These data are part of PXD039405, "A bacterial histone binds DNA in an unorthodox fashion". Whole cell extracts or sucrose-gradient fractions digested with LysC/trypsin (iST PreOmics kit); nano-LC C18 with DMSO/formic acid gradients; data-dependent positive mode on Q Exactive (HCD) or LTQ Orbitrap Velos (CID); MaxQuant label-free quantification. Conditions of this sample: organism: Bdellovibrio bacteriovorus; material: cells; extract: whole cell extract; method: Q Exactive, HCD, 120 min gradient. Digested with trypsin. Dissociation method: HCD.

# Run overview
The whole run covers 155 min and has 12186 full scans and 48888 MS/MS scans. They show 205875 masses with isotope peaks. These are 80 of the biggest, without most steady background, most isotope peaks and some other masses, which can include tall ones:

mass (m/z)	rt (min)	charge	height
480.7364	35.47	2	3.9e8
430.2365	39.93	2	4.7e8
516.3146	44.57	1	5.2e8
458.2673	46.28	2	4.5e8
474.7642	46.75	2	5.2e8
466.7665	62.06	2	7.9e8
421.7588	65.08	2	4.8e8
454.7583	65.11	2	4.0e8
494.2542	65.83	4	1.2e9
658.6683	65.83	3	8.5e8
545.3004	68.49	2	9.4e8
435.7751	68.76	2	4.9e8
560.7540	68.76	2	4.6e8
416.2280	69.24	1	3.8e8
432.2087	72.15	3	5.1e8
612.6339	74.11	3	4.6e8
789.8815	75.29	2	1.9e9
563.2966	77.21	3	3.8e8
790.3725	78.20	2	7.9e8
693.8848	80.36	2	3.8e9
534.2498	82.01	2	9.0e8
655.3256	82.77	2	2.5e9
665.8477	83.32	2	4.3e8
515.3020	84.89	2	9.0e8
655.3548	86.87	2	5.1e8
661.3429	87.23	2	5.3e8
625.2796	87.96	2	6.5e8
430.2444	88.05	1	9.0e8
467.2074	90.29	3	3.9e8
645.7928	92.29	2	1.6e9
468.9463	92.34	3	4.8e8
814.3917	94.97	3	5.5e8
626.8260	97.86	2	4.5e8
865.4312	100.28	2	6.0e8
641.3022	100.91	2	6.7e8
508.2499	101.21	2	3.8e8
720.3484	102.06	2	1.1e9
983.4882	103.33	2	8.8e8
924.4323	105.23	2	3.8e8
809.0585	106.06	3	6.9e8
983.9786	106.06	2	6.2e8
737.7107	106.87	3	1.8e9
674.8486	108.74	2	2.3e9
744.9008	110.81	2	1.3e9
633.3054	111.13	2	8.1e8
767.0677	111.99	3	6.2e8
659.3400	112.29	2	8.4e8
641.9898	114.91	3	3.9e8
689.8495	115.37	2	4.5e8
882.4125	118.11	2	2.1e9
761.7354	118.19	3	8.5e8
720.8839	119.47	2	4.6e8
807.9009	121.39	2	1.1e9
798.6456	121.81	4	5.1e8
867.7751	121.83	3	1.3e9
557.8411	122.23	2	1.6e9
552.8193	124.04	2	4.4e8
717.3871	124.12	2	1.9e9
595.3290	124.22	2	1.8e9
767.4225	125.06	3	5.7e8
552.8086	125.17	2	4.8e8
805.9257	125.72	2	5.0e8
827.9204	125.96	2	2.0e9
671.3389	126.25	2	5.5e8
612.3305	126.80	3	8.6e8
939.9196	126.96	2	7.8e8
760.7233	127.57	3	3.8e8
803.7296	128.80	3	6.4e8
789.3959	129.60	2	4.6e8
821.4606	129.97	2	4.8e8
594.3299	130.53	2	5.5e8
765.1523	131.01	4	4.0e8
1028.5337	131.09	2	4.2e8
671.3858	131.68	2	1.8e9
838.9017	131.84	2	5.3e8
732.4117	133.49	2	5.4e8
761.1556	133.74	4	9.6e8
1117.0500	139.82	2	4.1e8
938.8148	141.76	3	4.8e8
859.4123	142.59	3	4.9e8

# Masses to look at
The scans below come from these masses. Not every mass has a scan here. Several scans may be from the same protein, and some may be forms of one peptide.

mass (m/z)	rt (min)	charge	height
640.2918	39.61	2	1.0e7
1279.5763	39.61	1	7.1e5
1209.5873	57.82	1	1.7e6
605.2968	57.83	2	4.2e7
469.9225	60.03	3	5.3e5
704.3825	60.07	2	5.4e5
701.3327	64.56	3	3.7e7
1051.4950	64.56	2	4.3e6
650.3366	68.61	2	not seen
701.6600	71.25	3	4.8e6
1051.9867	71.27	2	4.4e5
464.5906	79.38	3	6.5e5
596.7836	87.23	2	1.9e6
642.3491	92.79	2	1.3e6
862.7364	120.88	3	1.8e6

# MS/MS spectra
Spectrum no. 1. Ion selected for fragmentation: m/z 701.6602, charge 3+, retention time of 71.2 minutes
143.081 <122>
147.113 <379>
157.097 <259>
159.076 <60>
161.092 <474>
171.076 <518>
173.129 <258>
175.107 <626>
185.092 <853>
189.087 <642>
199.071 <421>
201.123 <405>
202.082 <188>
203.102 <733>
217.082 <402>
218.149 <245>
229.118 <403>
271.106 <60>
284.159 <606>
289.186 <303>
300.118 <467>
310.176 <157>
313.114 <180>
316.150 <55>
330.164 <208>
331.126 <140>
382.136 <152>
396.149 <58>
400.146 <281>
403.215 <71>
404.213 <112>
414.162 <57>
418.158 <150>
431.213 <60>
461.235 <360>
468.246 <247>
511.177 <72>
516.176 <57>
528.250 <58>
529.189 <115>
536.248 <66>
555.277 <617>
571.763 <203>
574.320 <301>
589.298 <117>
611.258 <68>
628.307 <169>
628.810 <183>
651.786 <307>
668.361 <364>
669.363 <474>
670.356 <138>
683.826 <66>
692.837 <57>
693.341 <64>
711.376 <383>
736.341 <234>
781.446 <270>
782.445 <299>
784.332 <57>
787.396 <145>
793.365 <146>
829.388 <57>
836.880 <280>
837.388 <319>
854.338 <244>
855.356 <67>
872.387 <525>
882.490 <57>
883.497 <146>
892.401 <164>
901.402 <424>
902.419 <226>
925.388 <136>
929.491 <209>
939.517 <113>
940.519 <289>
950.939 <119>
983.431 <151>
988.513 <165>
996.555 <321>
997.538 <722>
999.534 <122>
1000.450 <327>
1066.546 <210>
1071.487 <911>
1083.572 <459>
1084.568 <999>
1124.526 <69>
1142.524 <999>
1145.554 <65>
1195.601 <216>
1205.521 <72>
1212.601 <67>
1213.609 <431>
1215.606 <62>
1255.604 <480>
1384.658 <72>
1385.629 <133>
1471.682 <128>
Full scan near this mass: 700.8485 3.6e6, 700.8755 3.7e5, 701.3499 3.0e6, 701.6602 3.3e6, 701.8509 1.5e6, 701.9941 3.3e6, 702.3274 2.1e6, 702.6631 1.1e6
Explained peaks: 147.113 [y1] | 218.149 [y2] | 289.186 [y3] | 404.213 [y4] | 461.235 [y5] | 574.320 [y6] | 711.376 [y7] | 1000.450 [y9] | 1071.487 [y10] | 536.248 [y10²⁺] | 1142.524 [y11] | 571.763 [y11²⁺] | 1255.604 [y12] | 628.307 [y12²⁺] | 1384.658 [y13] | 1471.682 [y14] | 736.341 [y14²⁺] | 793.365 [y15²⁺] | 836.880 [y16²⁺] | 901.402 [y17²⁺] | 950.939 [y18²⁺] | 203.102 [b2] | 431.213 [b4] | 201.123 [y2-NH3] | 983.431 [y9-NH3] | 683.826 [y13-H2O²⁺] | 892.401 [y17-H2O²⁺] | 185.092 [b2-H2O] | 284.159 [b3-H2O] | 175.107 [a2] | 403.215 [a4] | 313.114 [int. ESN-H2O] | 316.150 [int. VES] | 330.164 [int. TVE] | 331.126 [int. ESN] | 418.158 [int. ESNS] | 628.810 [y12²⁺+i] | 837.388 [y16²⁺+i]
Best match: TTVESNSELAAQ[Deamidated]C[Carbamidomethyl]HLGDAAK
Estimated confidence: highly likely, 85%

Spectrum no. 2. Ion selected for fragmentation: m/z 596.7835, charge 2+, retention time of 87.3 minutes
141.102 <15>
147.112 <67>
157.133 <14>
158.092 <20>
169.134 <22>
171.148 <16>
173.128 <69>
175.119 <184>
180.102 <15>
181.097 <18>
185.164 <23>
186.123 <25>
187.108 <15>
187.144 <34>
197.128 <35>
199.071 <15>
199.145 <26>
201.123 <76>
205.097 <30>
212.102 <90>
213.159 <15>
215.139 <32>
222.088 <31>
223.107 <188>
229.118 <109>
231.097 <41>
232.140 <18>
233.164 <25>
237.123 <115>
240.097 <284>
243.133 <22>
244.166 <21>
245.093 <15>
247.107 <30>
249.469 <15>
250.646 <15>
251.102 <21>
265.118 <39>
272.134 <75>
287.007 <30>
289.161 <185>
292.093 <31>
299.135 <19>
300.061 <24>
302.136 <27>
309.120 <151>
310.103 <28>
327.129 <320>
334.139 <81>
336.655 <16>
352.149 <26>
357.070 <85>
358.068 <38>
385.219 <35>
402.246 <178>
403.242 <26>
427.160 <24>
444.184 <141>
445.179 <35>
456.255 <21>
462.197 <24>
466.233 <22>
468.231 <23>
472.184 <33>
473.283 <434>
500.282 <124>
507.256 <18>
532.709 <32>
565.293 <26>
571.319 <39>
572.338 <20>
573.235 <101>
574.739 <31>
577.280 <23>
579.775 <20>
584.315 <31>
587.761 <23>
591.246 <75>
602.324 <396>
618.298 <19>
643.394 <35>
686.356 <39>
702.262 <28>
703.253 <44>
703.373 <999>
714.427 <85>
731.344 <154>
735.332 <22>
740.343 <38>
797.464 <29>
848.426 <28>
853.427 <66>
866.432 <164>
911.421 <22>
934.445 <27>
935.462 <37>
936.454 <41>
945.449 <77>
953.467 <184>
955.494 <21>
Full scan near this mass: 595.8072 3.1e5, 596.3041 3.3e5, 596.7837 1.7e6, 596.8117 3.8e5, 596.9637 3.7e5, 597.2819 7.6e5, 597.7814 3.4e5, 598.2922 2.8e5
Explained peaks: 175.119 [y1] | 289.161 [y2] | 402.246 [y3] | 473.283 [y4] | 602.324 [y5] | 703.373 [y6] | 866.432 [y7] | 953.467 [y8] | 240.097 [b2] | 327.129 [b3] | 591.246 [b5] | 158.092 [y1-NH3] | 272.134 [y2-NH3] | 385.219 [y3-NH3] | 456.255 [y4-NH3] | 584.315 [y5-H2O] | 848.426 [y7-H2O] | 935.462 [y8-H2O] | 468.231 [y8-H2O²⁺] | 222.088 [b2-H2O] | 309.120 [b3-H2O] | 310.103 [b3-NH3] | 472.184 [b4-H2O] | 573.235 [b5-H2O] | 703.253 [b6-NH3] | 212.102 [a2] | 299.135 [a3] | 223.107 [int. SY-CO] | 231.097 [int. TE] | 237.123 [int. YT-CO] | 247.107 [int. YT-H2O] | 251.102 [int. SY] | 265.118 [int. YT] | 302.136 [int. TEA] | 334.139 [int. SYT-H2O] | 352.149 [int. SYT]
Best match: [Gln->pyro-Glu]-QQSYTEALNR
Estimated confidence: almost certain, 99%

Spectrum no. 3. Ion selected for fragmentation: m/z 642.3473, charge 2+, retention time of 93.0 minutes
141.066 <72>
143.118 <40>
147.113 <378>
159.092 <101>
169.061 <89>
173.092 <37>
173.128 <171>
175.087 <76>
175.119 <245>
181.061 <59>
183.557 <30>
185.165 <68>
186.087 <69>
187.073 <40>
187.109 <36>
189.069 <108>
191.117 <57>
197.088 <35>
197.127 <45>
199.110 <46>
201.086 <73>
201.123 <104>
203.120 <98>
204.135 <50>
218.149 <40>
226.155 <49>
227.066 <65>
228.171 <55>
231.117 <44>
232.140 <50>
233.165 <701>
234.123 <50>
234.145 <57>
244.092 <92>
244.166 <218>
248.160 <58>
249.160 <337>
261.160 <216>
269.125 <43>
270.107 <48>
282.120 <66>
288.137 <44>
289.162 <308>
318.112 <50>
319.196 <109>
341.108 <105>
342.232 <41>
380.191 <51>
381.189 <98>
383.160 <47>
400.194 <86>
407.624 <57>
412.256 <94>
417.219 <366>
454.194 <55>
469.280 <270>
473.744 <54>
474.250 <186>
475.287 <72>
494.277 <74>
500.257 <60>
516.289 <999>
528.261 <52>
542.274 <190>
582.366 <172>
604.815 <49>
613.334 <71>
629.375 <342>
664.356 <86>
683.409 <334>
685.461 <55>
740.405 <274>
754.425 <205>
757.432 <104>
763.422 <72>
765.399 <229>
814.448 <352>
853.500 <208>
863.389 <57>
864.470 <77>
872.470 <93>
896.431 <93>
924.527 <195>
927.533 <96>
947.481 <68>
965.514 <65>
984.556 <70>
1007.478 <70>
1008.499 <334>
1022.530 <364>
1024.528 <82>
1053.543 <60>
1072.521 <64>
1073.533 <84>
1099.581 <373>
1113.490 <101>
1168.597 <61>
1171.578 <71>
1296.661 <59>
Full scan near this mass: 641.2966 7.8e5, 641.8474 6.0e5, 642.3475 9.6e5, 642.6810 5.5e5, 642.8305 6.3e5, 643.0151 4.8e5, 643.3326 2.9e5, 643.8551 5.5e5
Explained peaks: 147.113 [y1] | 244.166 [y2] | 412.256 [y4] | 469.280 [y5] | 582.366 [y6] | 683.409 [y7] | 814.448 [y8] | 927.533 [y9] | 984.556 [y10] | 186.087 [b2] | 226.155 [y2-H2O] | 169.061 [b2-NH3] | 282.120 [b3-H2O]
Best match: ANNGLMTLGPAPK
Estimated confidence: highly likely, 90%

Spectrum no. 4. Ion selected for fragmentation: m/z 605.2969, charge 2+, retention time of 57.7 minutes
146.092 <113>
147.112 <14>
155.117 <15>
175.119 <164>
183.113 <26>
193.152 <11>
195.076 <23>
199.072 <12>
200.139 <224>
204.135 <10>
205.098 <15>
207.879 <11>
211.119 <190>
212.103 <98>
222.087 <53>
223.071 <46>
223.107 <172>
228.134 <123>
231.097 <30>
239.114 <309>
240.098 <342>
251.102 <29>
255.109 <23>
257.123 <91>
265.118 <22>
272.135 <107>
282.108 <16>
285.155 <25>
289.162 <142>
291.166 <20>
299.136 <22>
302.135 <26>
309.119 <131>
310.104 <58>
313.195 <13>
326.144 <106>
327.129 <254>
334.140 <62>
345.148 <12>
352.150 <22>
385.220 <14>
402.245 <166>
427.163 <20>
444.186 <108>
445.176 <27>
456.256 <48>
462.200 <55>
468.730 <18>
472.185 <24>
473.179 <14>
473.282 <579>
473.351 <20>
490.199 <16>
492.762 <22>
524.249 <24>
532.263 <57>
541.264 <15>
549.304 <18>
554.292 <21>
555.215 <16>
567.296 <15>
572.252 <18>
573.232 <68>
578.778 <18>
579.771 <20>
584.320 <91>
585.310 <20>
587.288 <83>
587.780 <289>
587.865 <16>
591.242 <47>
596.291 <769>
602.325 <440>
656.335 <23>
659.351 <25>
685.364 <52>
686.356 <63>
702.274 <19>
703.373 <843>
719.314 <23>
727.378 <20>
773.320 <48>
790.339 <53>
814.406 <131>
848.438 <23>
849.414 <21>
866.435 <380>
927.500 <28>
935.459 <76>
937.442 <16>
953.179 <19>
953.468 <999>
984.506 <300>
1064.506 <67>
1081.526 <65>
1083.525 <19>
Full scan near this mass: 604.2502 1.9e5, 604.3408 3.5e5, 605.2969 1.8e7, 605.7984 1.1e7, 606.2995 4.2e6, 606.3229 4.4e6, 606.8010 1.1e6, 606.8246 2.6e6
Relative to scan 2, the neutral mass is about 17.03 Da heavier. Recurring here: scan 2's y1, y2, y3, y4, y5, y6, y7 and y8. Shifted by that mass: that scan's b2 to 257.123.
Explained peaks: 175.119 [y1] | 289.162 [y2] | 402.245 [y3] | 473.282 [y4] | 602.325 [y5] | 703.373 [y6] | 866.435 [y7] | 953.468 [y8] | 1081.526 [y9] | 541.264 [y9²⁺] | 257.123 [b2] | 272.135 [y2-NH3] | 385.220 [y3-NH3] | 456.256 [y4-NH3] | 584.320 [y5-H2O] | 685.364 [y6-H2O] | 849.414 [y7-NH3] | 935.459 [y8-H2O] | 1064.506 [y9-NH3] | 532.263 [y9-H2O²⁺] | 239.114 [b2-H2O] | 240.098 [b2-NH3] | 326.144 [b3-H2O] | 327.129 [b3-NH3] | 591.242 [b5-NH3] | 790.339 [b7-H2O] | 596.291 [p-H2O²⁺] | 200.139 [int. LN-CO] | 223.107 [int. SY-CO] | 228.134 [int. LN] | 231.097 [int. TE] | 251.102 [int. SY] | 265.118 [int. YT] | 302.135 [int. TEA] | 334.140 [int. SYT-H2O] | 352.150 [int. SYT]
Best match: QQSYTEALNR
Estimated confidence: almost certain, 99%

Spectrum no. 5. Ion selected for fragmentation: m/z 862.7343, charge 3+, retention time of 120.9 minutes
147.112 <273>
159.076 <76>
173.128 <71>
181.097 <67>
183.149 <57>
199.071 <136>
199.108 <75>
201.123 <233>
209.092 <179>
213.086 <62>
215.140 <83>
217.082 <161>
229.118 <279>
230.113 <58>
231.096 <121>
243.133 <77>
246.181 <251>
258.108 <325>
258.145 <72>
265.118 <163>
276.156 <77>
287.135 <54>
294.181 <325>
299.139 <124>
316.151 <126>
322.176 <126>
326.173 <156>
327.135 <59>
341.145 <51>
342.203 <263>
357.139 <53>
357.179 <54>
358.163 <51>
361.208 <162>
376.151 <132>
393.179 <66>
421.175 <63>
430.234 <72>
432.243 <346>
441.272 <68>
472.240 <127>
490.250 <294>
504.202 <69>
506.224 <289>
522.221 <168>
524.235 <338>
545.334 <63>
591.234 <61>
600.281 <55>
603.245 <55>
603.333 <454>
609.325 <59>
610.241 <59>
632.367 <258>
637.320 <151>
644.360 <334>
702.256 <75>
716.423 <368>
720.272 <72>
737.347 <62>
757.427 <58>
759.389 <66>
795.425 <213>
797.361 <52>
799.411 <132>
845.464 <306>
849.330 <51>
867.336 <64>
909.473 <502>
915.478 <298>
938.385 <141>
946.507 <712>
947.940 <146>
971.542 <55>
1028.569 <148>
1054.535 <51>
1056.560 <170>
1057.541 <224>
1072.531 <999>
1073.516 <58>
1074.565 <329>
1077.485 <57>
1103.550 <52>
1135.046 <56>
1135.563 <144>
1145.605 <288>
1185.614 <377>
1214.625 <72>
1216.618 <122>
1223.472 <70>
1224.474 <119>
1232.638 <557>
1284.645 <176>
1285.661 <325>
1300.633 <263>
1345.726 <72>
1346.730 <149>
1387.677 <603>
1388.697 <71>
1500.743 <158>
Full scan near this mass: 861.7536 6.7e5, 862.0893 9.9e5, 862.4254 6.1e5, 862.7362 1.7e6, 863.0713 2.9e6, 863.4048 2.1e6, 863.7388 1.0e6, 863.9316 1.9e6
Explained peaks: 147.112 [y1] | 246.181 [y2] | 361.208 [y3] | 490.250 [y4] | 603.333 [y5] | 716.423 [y6] | 845.464 [y7] | 946.507 [y8] | 1074.565 [y9] | 1145.605 [y10] | 1232.638 [y11] | 1345.726 [y12] | 258.108 [b3] | 421.175 [b4] | 522.221 [b5] | 867.336 [b8] | 938.385 [b9] | 472.240 [y4-H2O] | 1056.560 [y9-H2O] | 1057.541 [y9-NH3] | 1214.625 [y11-H2O] | 504.202 [b5-H2O] | 591.234 [b6-H2O] | 720.272 [b7-H2O] | 849.330 [b8-H2O] | 1223.472 [b12-H2O] | 230.113 [a3] | 393.179 [a4] | 287.135 [int. SAQ] | 358.163 [int. IED]
Best match: GAEYTSEEASSEISAQTEIIEDVK
Estimated confidence: almost certain, 99%

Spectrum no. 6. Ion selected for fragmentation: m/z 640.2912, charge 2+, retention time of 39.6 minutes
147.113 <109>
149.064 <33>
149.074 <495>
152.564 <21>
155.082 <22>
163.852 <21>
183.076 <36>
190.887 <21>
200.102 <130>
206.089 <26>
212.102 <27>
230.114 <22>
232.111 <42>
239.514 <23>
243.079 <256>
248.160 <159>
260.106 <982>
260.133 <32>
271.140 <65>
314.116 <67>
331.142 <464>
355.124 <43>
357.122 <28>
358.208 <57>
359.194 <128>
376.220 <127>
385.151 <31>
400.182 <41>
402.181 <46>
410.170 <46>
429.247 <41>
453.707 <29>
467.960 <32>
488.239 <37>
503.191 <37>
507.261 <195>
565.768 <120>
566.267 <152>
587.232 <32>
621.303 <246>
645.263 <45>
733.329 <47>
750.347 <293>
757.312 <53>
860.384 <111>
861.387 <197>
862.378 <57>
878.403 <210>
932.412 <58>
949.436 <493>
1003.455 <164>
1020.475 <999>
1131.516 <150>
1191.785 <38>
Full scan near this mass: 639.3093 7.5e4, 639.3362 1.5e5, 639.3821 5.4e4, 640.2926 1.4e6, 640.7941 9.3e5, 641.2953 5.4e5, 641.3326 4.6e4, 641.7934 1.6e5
Explained peaks: 147.113 [y1] | 248.160 [y2] | 376.220 [y3] | 507.261 [y4] | 621.303 [y5] | 750.347 [y6] | 878.403 [y7] | 949.436 [y8] | 1020.475 [y9] | 260.106 [b2] | 331.142 [b3] | 402.181 [b4] | 358.208 [y3-H2O] | 359.194 [y3-NH3] | 860.384 [y7-H2O] | 861.387 [y7-NH3] | 932.412 [y8-NH3] | 1003.455 [y9-NH3] | 1131.516 [y10-NH3] | 565.768 [y10-H2O²⁺] | 243.079 [b2-NH3] | 314.116 [b3-NH3] | 385.151 [b4-NH3] | 232.111 [a2] | 200.102 [int. QA] | 212.102 [int. QT-H2O] | 230.114 [int. QT] | 271.140 [int. QAA] | 400.182 [int. AAQE] | 503.191 [int. QENM] | 566.267 [y10-H2O²⁺+i]
Best match: MQAAQENMQTK
Estimated confidence: almost certain, 99%

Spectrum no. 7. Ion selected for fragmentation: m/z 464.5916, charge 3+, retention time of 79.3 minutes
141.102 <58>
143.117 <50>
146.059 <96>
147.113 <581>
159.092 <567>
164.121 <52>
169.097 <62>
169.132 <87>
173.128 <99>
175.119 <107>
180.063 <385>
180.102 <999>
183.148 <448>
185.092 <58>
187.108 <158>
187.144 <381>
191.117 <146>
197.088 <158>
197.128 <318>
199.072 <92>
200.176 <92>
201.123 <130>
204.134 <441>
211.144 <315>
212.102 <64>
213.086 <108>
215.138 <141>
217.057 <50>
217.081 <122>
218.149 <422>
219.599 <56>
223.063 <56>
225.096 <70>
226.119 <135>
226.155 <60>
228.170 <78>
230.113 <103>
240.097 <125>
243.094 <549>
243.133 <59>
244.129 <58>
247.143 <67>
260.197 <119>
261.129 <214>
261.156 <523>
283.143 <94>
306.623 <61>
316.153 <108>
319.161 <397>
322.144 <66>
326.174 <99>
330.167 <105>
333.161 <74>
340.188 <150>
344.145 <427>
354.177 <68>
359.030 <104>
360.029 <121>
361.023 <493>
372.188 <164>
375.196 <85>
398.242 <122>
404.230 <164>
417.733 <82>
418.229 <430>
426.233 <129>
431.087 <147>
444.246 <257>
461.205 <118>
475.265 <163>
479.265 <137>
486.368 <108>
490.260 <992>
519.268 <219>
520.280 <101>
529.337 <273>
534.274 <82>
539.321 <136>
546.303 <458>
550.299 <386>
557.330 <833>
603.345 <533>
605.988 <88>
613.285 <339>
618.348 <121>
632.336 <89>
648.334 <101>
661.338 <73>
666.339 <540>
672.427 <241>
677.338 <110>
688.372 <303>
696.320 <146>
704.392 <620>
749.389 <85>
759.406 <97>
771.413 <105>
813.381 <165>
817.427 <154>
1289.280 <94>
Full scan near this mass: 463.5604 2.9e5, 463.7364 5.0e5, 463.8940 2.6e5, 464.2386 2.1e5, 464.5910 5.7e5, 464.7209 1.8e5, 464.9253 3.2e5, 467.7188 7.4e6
Explained peaks: 147.113 [y1] | 261.156 [y2] | 490.260 [y4] | 603.345 [y5] | 704.392 [y6] | 632.336 [y11²⁺] | 228.170 [b2] | 444.246 [b4] | 557.330 [b5] | 688.372 [b6] | 244.129 [y2-NH3] | 372.188 [y3-NH3] | 817.427 [y7-H2O] | 211.144 [b2-NH3] | 426.233 [b4-H2O] | 539.321 [b5-H2O] | 771.413 [b7-H2O] | 200.176 [a2] | 529.337 [a5] | 316.153 [int. VTD] | 330.167 [int. TDL] | 461.205 [int. TDLM]
Best match: KVTDLMTLTQNK
Estimated confidence: almost certain, 99%

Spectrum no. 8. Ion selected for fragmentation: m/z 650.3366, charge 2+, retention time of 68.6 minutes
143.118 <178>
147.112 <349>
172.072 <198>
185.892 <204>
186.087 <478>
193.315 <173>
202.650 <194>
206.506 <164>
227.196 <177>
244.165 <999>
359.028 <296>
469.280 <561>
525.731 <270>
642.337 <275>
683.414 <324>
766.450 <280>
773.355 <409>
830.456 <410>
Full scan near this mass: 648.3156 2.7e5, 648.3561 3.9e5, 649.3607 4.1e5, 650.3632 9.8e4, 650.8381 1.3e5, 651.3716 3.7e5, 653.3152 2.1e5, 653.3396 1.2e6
Compared with scan 3, the neutral mass is about 15.98 Da heavier. Recurring here: that scan's b2, y1, y2, y5 and y7.
Explained peaks: 147.112 [y1] | 244.165 [y2] | 469.280 [y5] | 683.414 [y7] | 830.456 [y8] | 186.087 [b2] | 766.450 [y8-CH4SO] | 172.072 [int. NG]
Best match: ANNGLM[Oxidation]TLGPAPK
Estimated confidence: highly likely, 90%

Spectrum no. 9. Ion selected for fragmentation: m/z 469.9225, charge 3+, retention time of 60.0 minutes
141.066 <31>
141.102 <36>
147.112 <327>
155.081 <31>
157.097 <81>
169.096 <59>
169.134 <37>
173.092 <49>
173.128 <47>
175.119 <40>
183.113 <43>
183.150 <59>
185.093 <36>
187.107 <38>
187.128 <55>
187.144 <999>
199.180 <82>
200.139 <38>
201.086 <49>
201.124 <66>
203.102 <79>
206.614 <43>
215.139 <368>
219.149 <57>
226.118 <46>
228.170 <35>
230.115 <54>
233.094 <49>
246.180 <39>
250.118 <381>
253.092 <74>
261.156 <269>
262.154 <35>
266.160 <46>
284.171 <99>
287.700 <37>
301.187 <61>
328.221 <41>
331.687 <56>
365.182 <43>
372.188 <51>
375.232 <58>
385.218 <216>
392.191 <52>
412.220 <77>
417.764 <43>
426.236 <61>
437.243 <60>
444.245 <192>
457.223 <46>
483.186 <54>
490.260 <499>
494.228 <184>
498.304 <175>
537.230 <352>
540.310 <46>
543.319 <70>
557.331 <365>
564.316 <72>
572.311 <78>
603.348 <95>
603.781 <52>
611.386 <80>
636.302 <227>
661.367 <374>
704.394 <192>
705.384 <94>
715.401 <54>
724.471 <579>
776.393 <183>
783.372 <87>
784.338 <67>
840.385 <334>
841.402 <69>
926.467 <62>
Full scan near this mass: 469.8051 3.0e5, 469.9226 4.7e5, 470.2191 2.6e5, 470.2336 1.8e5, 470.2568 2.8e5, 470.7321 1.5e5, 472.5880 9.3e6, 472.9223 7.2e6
Against scan 7, the neutral mass is about 15.99 Da heavier. Shared peaks include that scan's b2, b4, b5, y1, y2, y4, y5 and y6.
Explained peaks: 147.112 [y1] | 261.156 [y2] | 490.260 [y4] | 603.348 [y5] | 704.394 [y6] | 228.170 [b2] | 444.245 [b4] | 557.331 [b5] | 372.188 [y3-NH3] | 426.236 [b4-H2O] | 540.310 [b5-NH3]
Best match: KVTDLM[Oxidation]TLTQNK
Estimated confidence: almost certain, 99%

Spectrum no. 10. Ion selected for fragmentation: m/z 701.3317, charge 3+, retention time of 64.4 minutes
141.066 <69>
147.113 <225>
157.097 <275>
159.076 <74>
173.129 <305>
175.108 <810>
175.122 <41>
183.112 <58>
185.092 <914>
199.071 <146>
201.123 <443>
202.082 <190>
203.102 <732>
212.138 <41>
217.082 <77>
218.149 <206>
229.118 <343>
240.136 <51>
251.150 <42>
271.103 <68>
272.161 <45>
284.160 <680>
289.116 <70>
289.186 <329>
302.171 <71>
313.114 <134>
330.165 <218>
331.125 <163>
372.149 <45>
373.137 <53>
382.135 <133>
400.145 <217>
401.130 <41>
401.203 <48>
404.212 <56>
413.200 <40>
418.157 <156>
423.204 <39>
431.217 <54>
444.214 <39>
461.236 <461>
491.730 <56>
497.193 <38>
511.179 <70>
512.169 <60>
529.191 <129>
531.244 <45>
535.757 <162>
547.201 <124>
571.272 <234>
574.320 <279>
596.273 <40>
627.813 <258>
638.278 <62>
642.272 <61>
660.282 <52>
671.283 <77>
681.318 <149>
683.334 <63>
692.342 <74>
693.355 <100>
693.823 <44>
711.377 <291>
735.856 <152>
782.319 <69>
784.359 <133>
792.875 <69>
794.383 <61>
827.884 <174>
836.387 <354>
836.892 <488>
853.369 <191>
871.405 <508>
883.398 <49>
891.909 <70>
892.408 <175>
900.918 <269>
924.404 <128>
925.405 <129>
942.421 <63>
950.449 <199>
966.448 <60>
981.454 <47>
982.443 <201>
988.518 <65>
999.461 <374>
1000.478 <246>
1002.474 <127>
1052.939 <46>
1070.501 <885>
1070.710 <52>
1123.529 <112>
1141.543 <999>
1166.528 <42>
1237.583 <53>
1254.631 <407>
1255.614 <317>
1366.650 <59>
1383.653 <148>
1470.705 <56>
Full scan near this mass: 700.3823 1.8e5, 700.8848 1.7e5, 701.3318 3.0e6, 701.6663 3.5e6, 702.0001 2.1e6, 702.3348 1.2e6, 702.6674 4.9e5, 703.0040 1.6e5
Against scan 1, this peptide measures about 0.99 Da lighter. The peaks in common include scan 1's b4, y1, y2, y3, y4, y5, y6 and y7. Shifted by that mass, divided by the ion's charge: scan 1's y9 to 999.461, y10 to 1070.501, y10²⁺ to 535.757, y11 to 1141.543, y11²⁺ to 571.272.
Explained peaks: 147.113 [y1] | 218.149 [y2] | 289.186 [y3] | 404.212 [y4] | 461.236 [y5] | 574.320 [y6] | 711.377 [y7] | 871.405 [y8] | 999.461 [y9] | 1070.501 [y10] | 535.757 [y10²⁺] | 1141.543 [y11] | 571.272 [y11²⁺] | 1254.631 [y12] | 627.813 [y12²⁺] | 1383.653 [y13] | 692.342 [y13²⁺] | 1470.705 [y14] | 735.856 [y14²⁺] | 792.875 [y15²⁺] | 836.387 [y16²⁺] | 900.918 [y17²⁺] | 950.449 [y18²⁺] | 203.102 [b2] | 302.171 [b3] | 431.217 [b4] | 201.123 [y2-NH3] | 272.161 [y3-NH3] | 444.214 [y5-NH3] | 693.355 [y7-H2O] | 981.454 [y9-H2O] | 982.443 [y9-NH3] | 491.730 [y9-NH3²⁺] | 1123.529 [y11-H2O] | 1237.583 [y12-NH3] | 1366.650 [y13-NH3] | 683.334 [y13-H2O²⁺] | 784.359 [y15-NH3²⁺] | 827.884 [y16-NH3²⁺] | 891.909 [y17-H2O²⁺] | 892.408 [y17-NH3²⁺] | 185.092 [b2-H2O] | 284.160 [b3-H2O] | 413.200 [b4-H2O] | 175.108 [a2] | 199.071 [int. ES-H2O] | 202.082 [int. SN] | 217.082 [int. ES] | 229.118 [int. VE] | 251.150 [int. HL] | 271.103 [int. SNS-H2O] | 289.116 [int. SNS] | 313.114 [int. ESN-H2O] | 330.165 [int. TVE] | 331.125 [int. ESN] | 401.203 [int. SELA] | 418.157 [int. ESNS] | 497.193 [int. AQC[Carbamidomethyl]H] | 836.892 [y16²⁺+i]
Best match: TTVESNSELAAQC[Carbamidomethyl]HLGDAAK
Estimated confidence: almost certain, 99%

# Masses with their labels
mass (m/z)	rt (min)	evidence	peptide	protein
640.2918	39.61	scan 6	MQAAQENMQTK	Uncharacterized protein (Q6MRC7)
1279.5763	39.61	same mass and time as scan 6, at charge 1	MQAAQENMQTK	Uncharacterized protein (Q6MRC7)
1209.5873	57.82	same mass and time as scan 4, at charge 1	QQSYTEALNR	Uncharacterized protein (Q6MRC7)
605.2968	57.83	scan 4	QQSYTEALNR	Uncharacterized protein (Q6MRC7)
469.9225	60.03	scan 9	KVTDLM[Oxidation]TLTQNK	Uncharacterized protein (Q6MRC7)
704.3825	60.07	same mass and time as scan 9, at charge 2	KVTDLM[Oxidation]TLTQNK	Uncharacterized protein (Q6MRC7)
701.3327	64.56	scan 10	TTVESNSELAAQC[Carbamidomethyl]HLGDAAK	Uncharacterized protein (Q6MRC7)
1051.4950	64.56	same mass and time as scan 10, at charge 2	TTVESNSELAAQC[Carbamidomethyl]HLGDAAK	Uncharacterized protein (Q6MRC7)
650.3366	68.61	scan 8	ANNGLM[Oxidation]TLGPAPK	Uncharacterized protein (Q6MRC7)
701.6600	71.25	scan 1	TTVESNSELAAQ[Deamidated]C[Carbamidomethyl]HLGDAAK	Uncharacterized protein (Q6MRC7)
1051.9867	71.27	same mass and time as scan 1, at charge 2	TTVESNSELAAQ[Deamidated]C[Carbamidomethyl]HLGDAAK	Uncharacterized protein (Q6MRC7)
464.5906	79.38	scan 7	KVTDLMTLTQNK	Uncharacterized protein (Q6MRC7)
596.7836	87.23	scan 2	[Gln->pyro-Glu]-QQSYTEALNR	Uncharacterized protein (Q6MRC7)
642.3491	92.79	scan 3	ANNGLMTLGPAPK	Uncharacterized protein (Q6MRC7)
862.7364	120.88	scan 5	GAEYTSEEASSEISAQTEIIEDVK	Uncharacterized protein (Q6MRC7)

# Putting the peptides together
- Scans 1, 2, 3, 4, 5, 6, 7, 8, 9 and 10: 6 peptides of Uncharacterized protein (Bd0161, Q6MRC7). These scans cover residues 372-394, 402-424 and 426-469 of its 485 residues.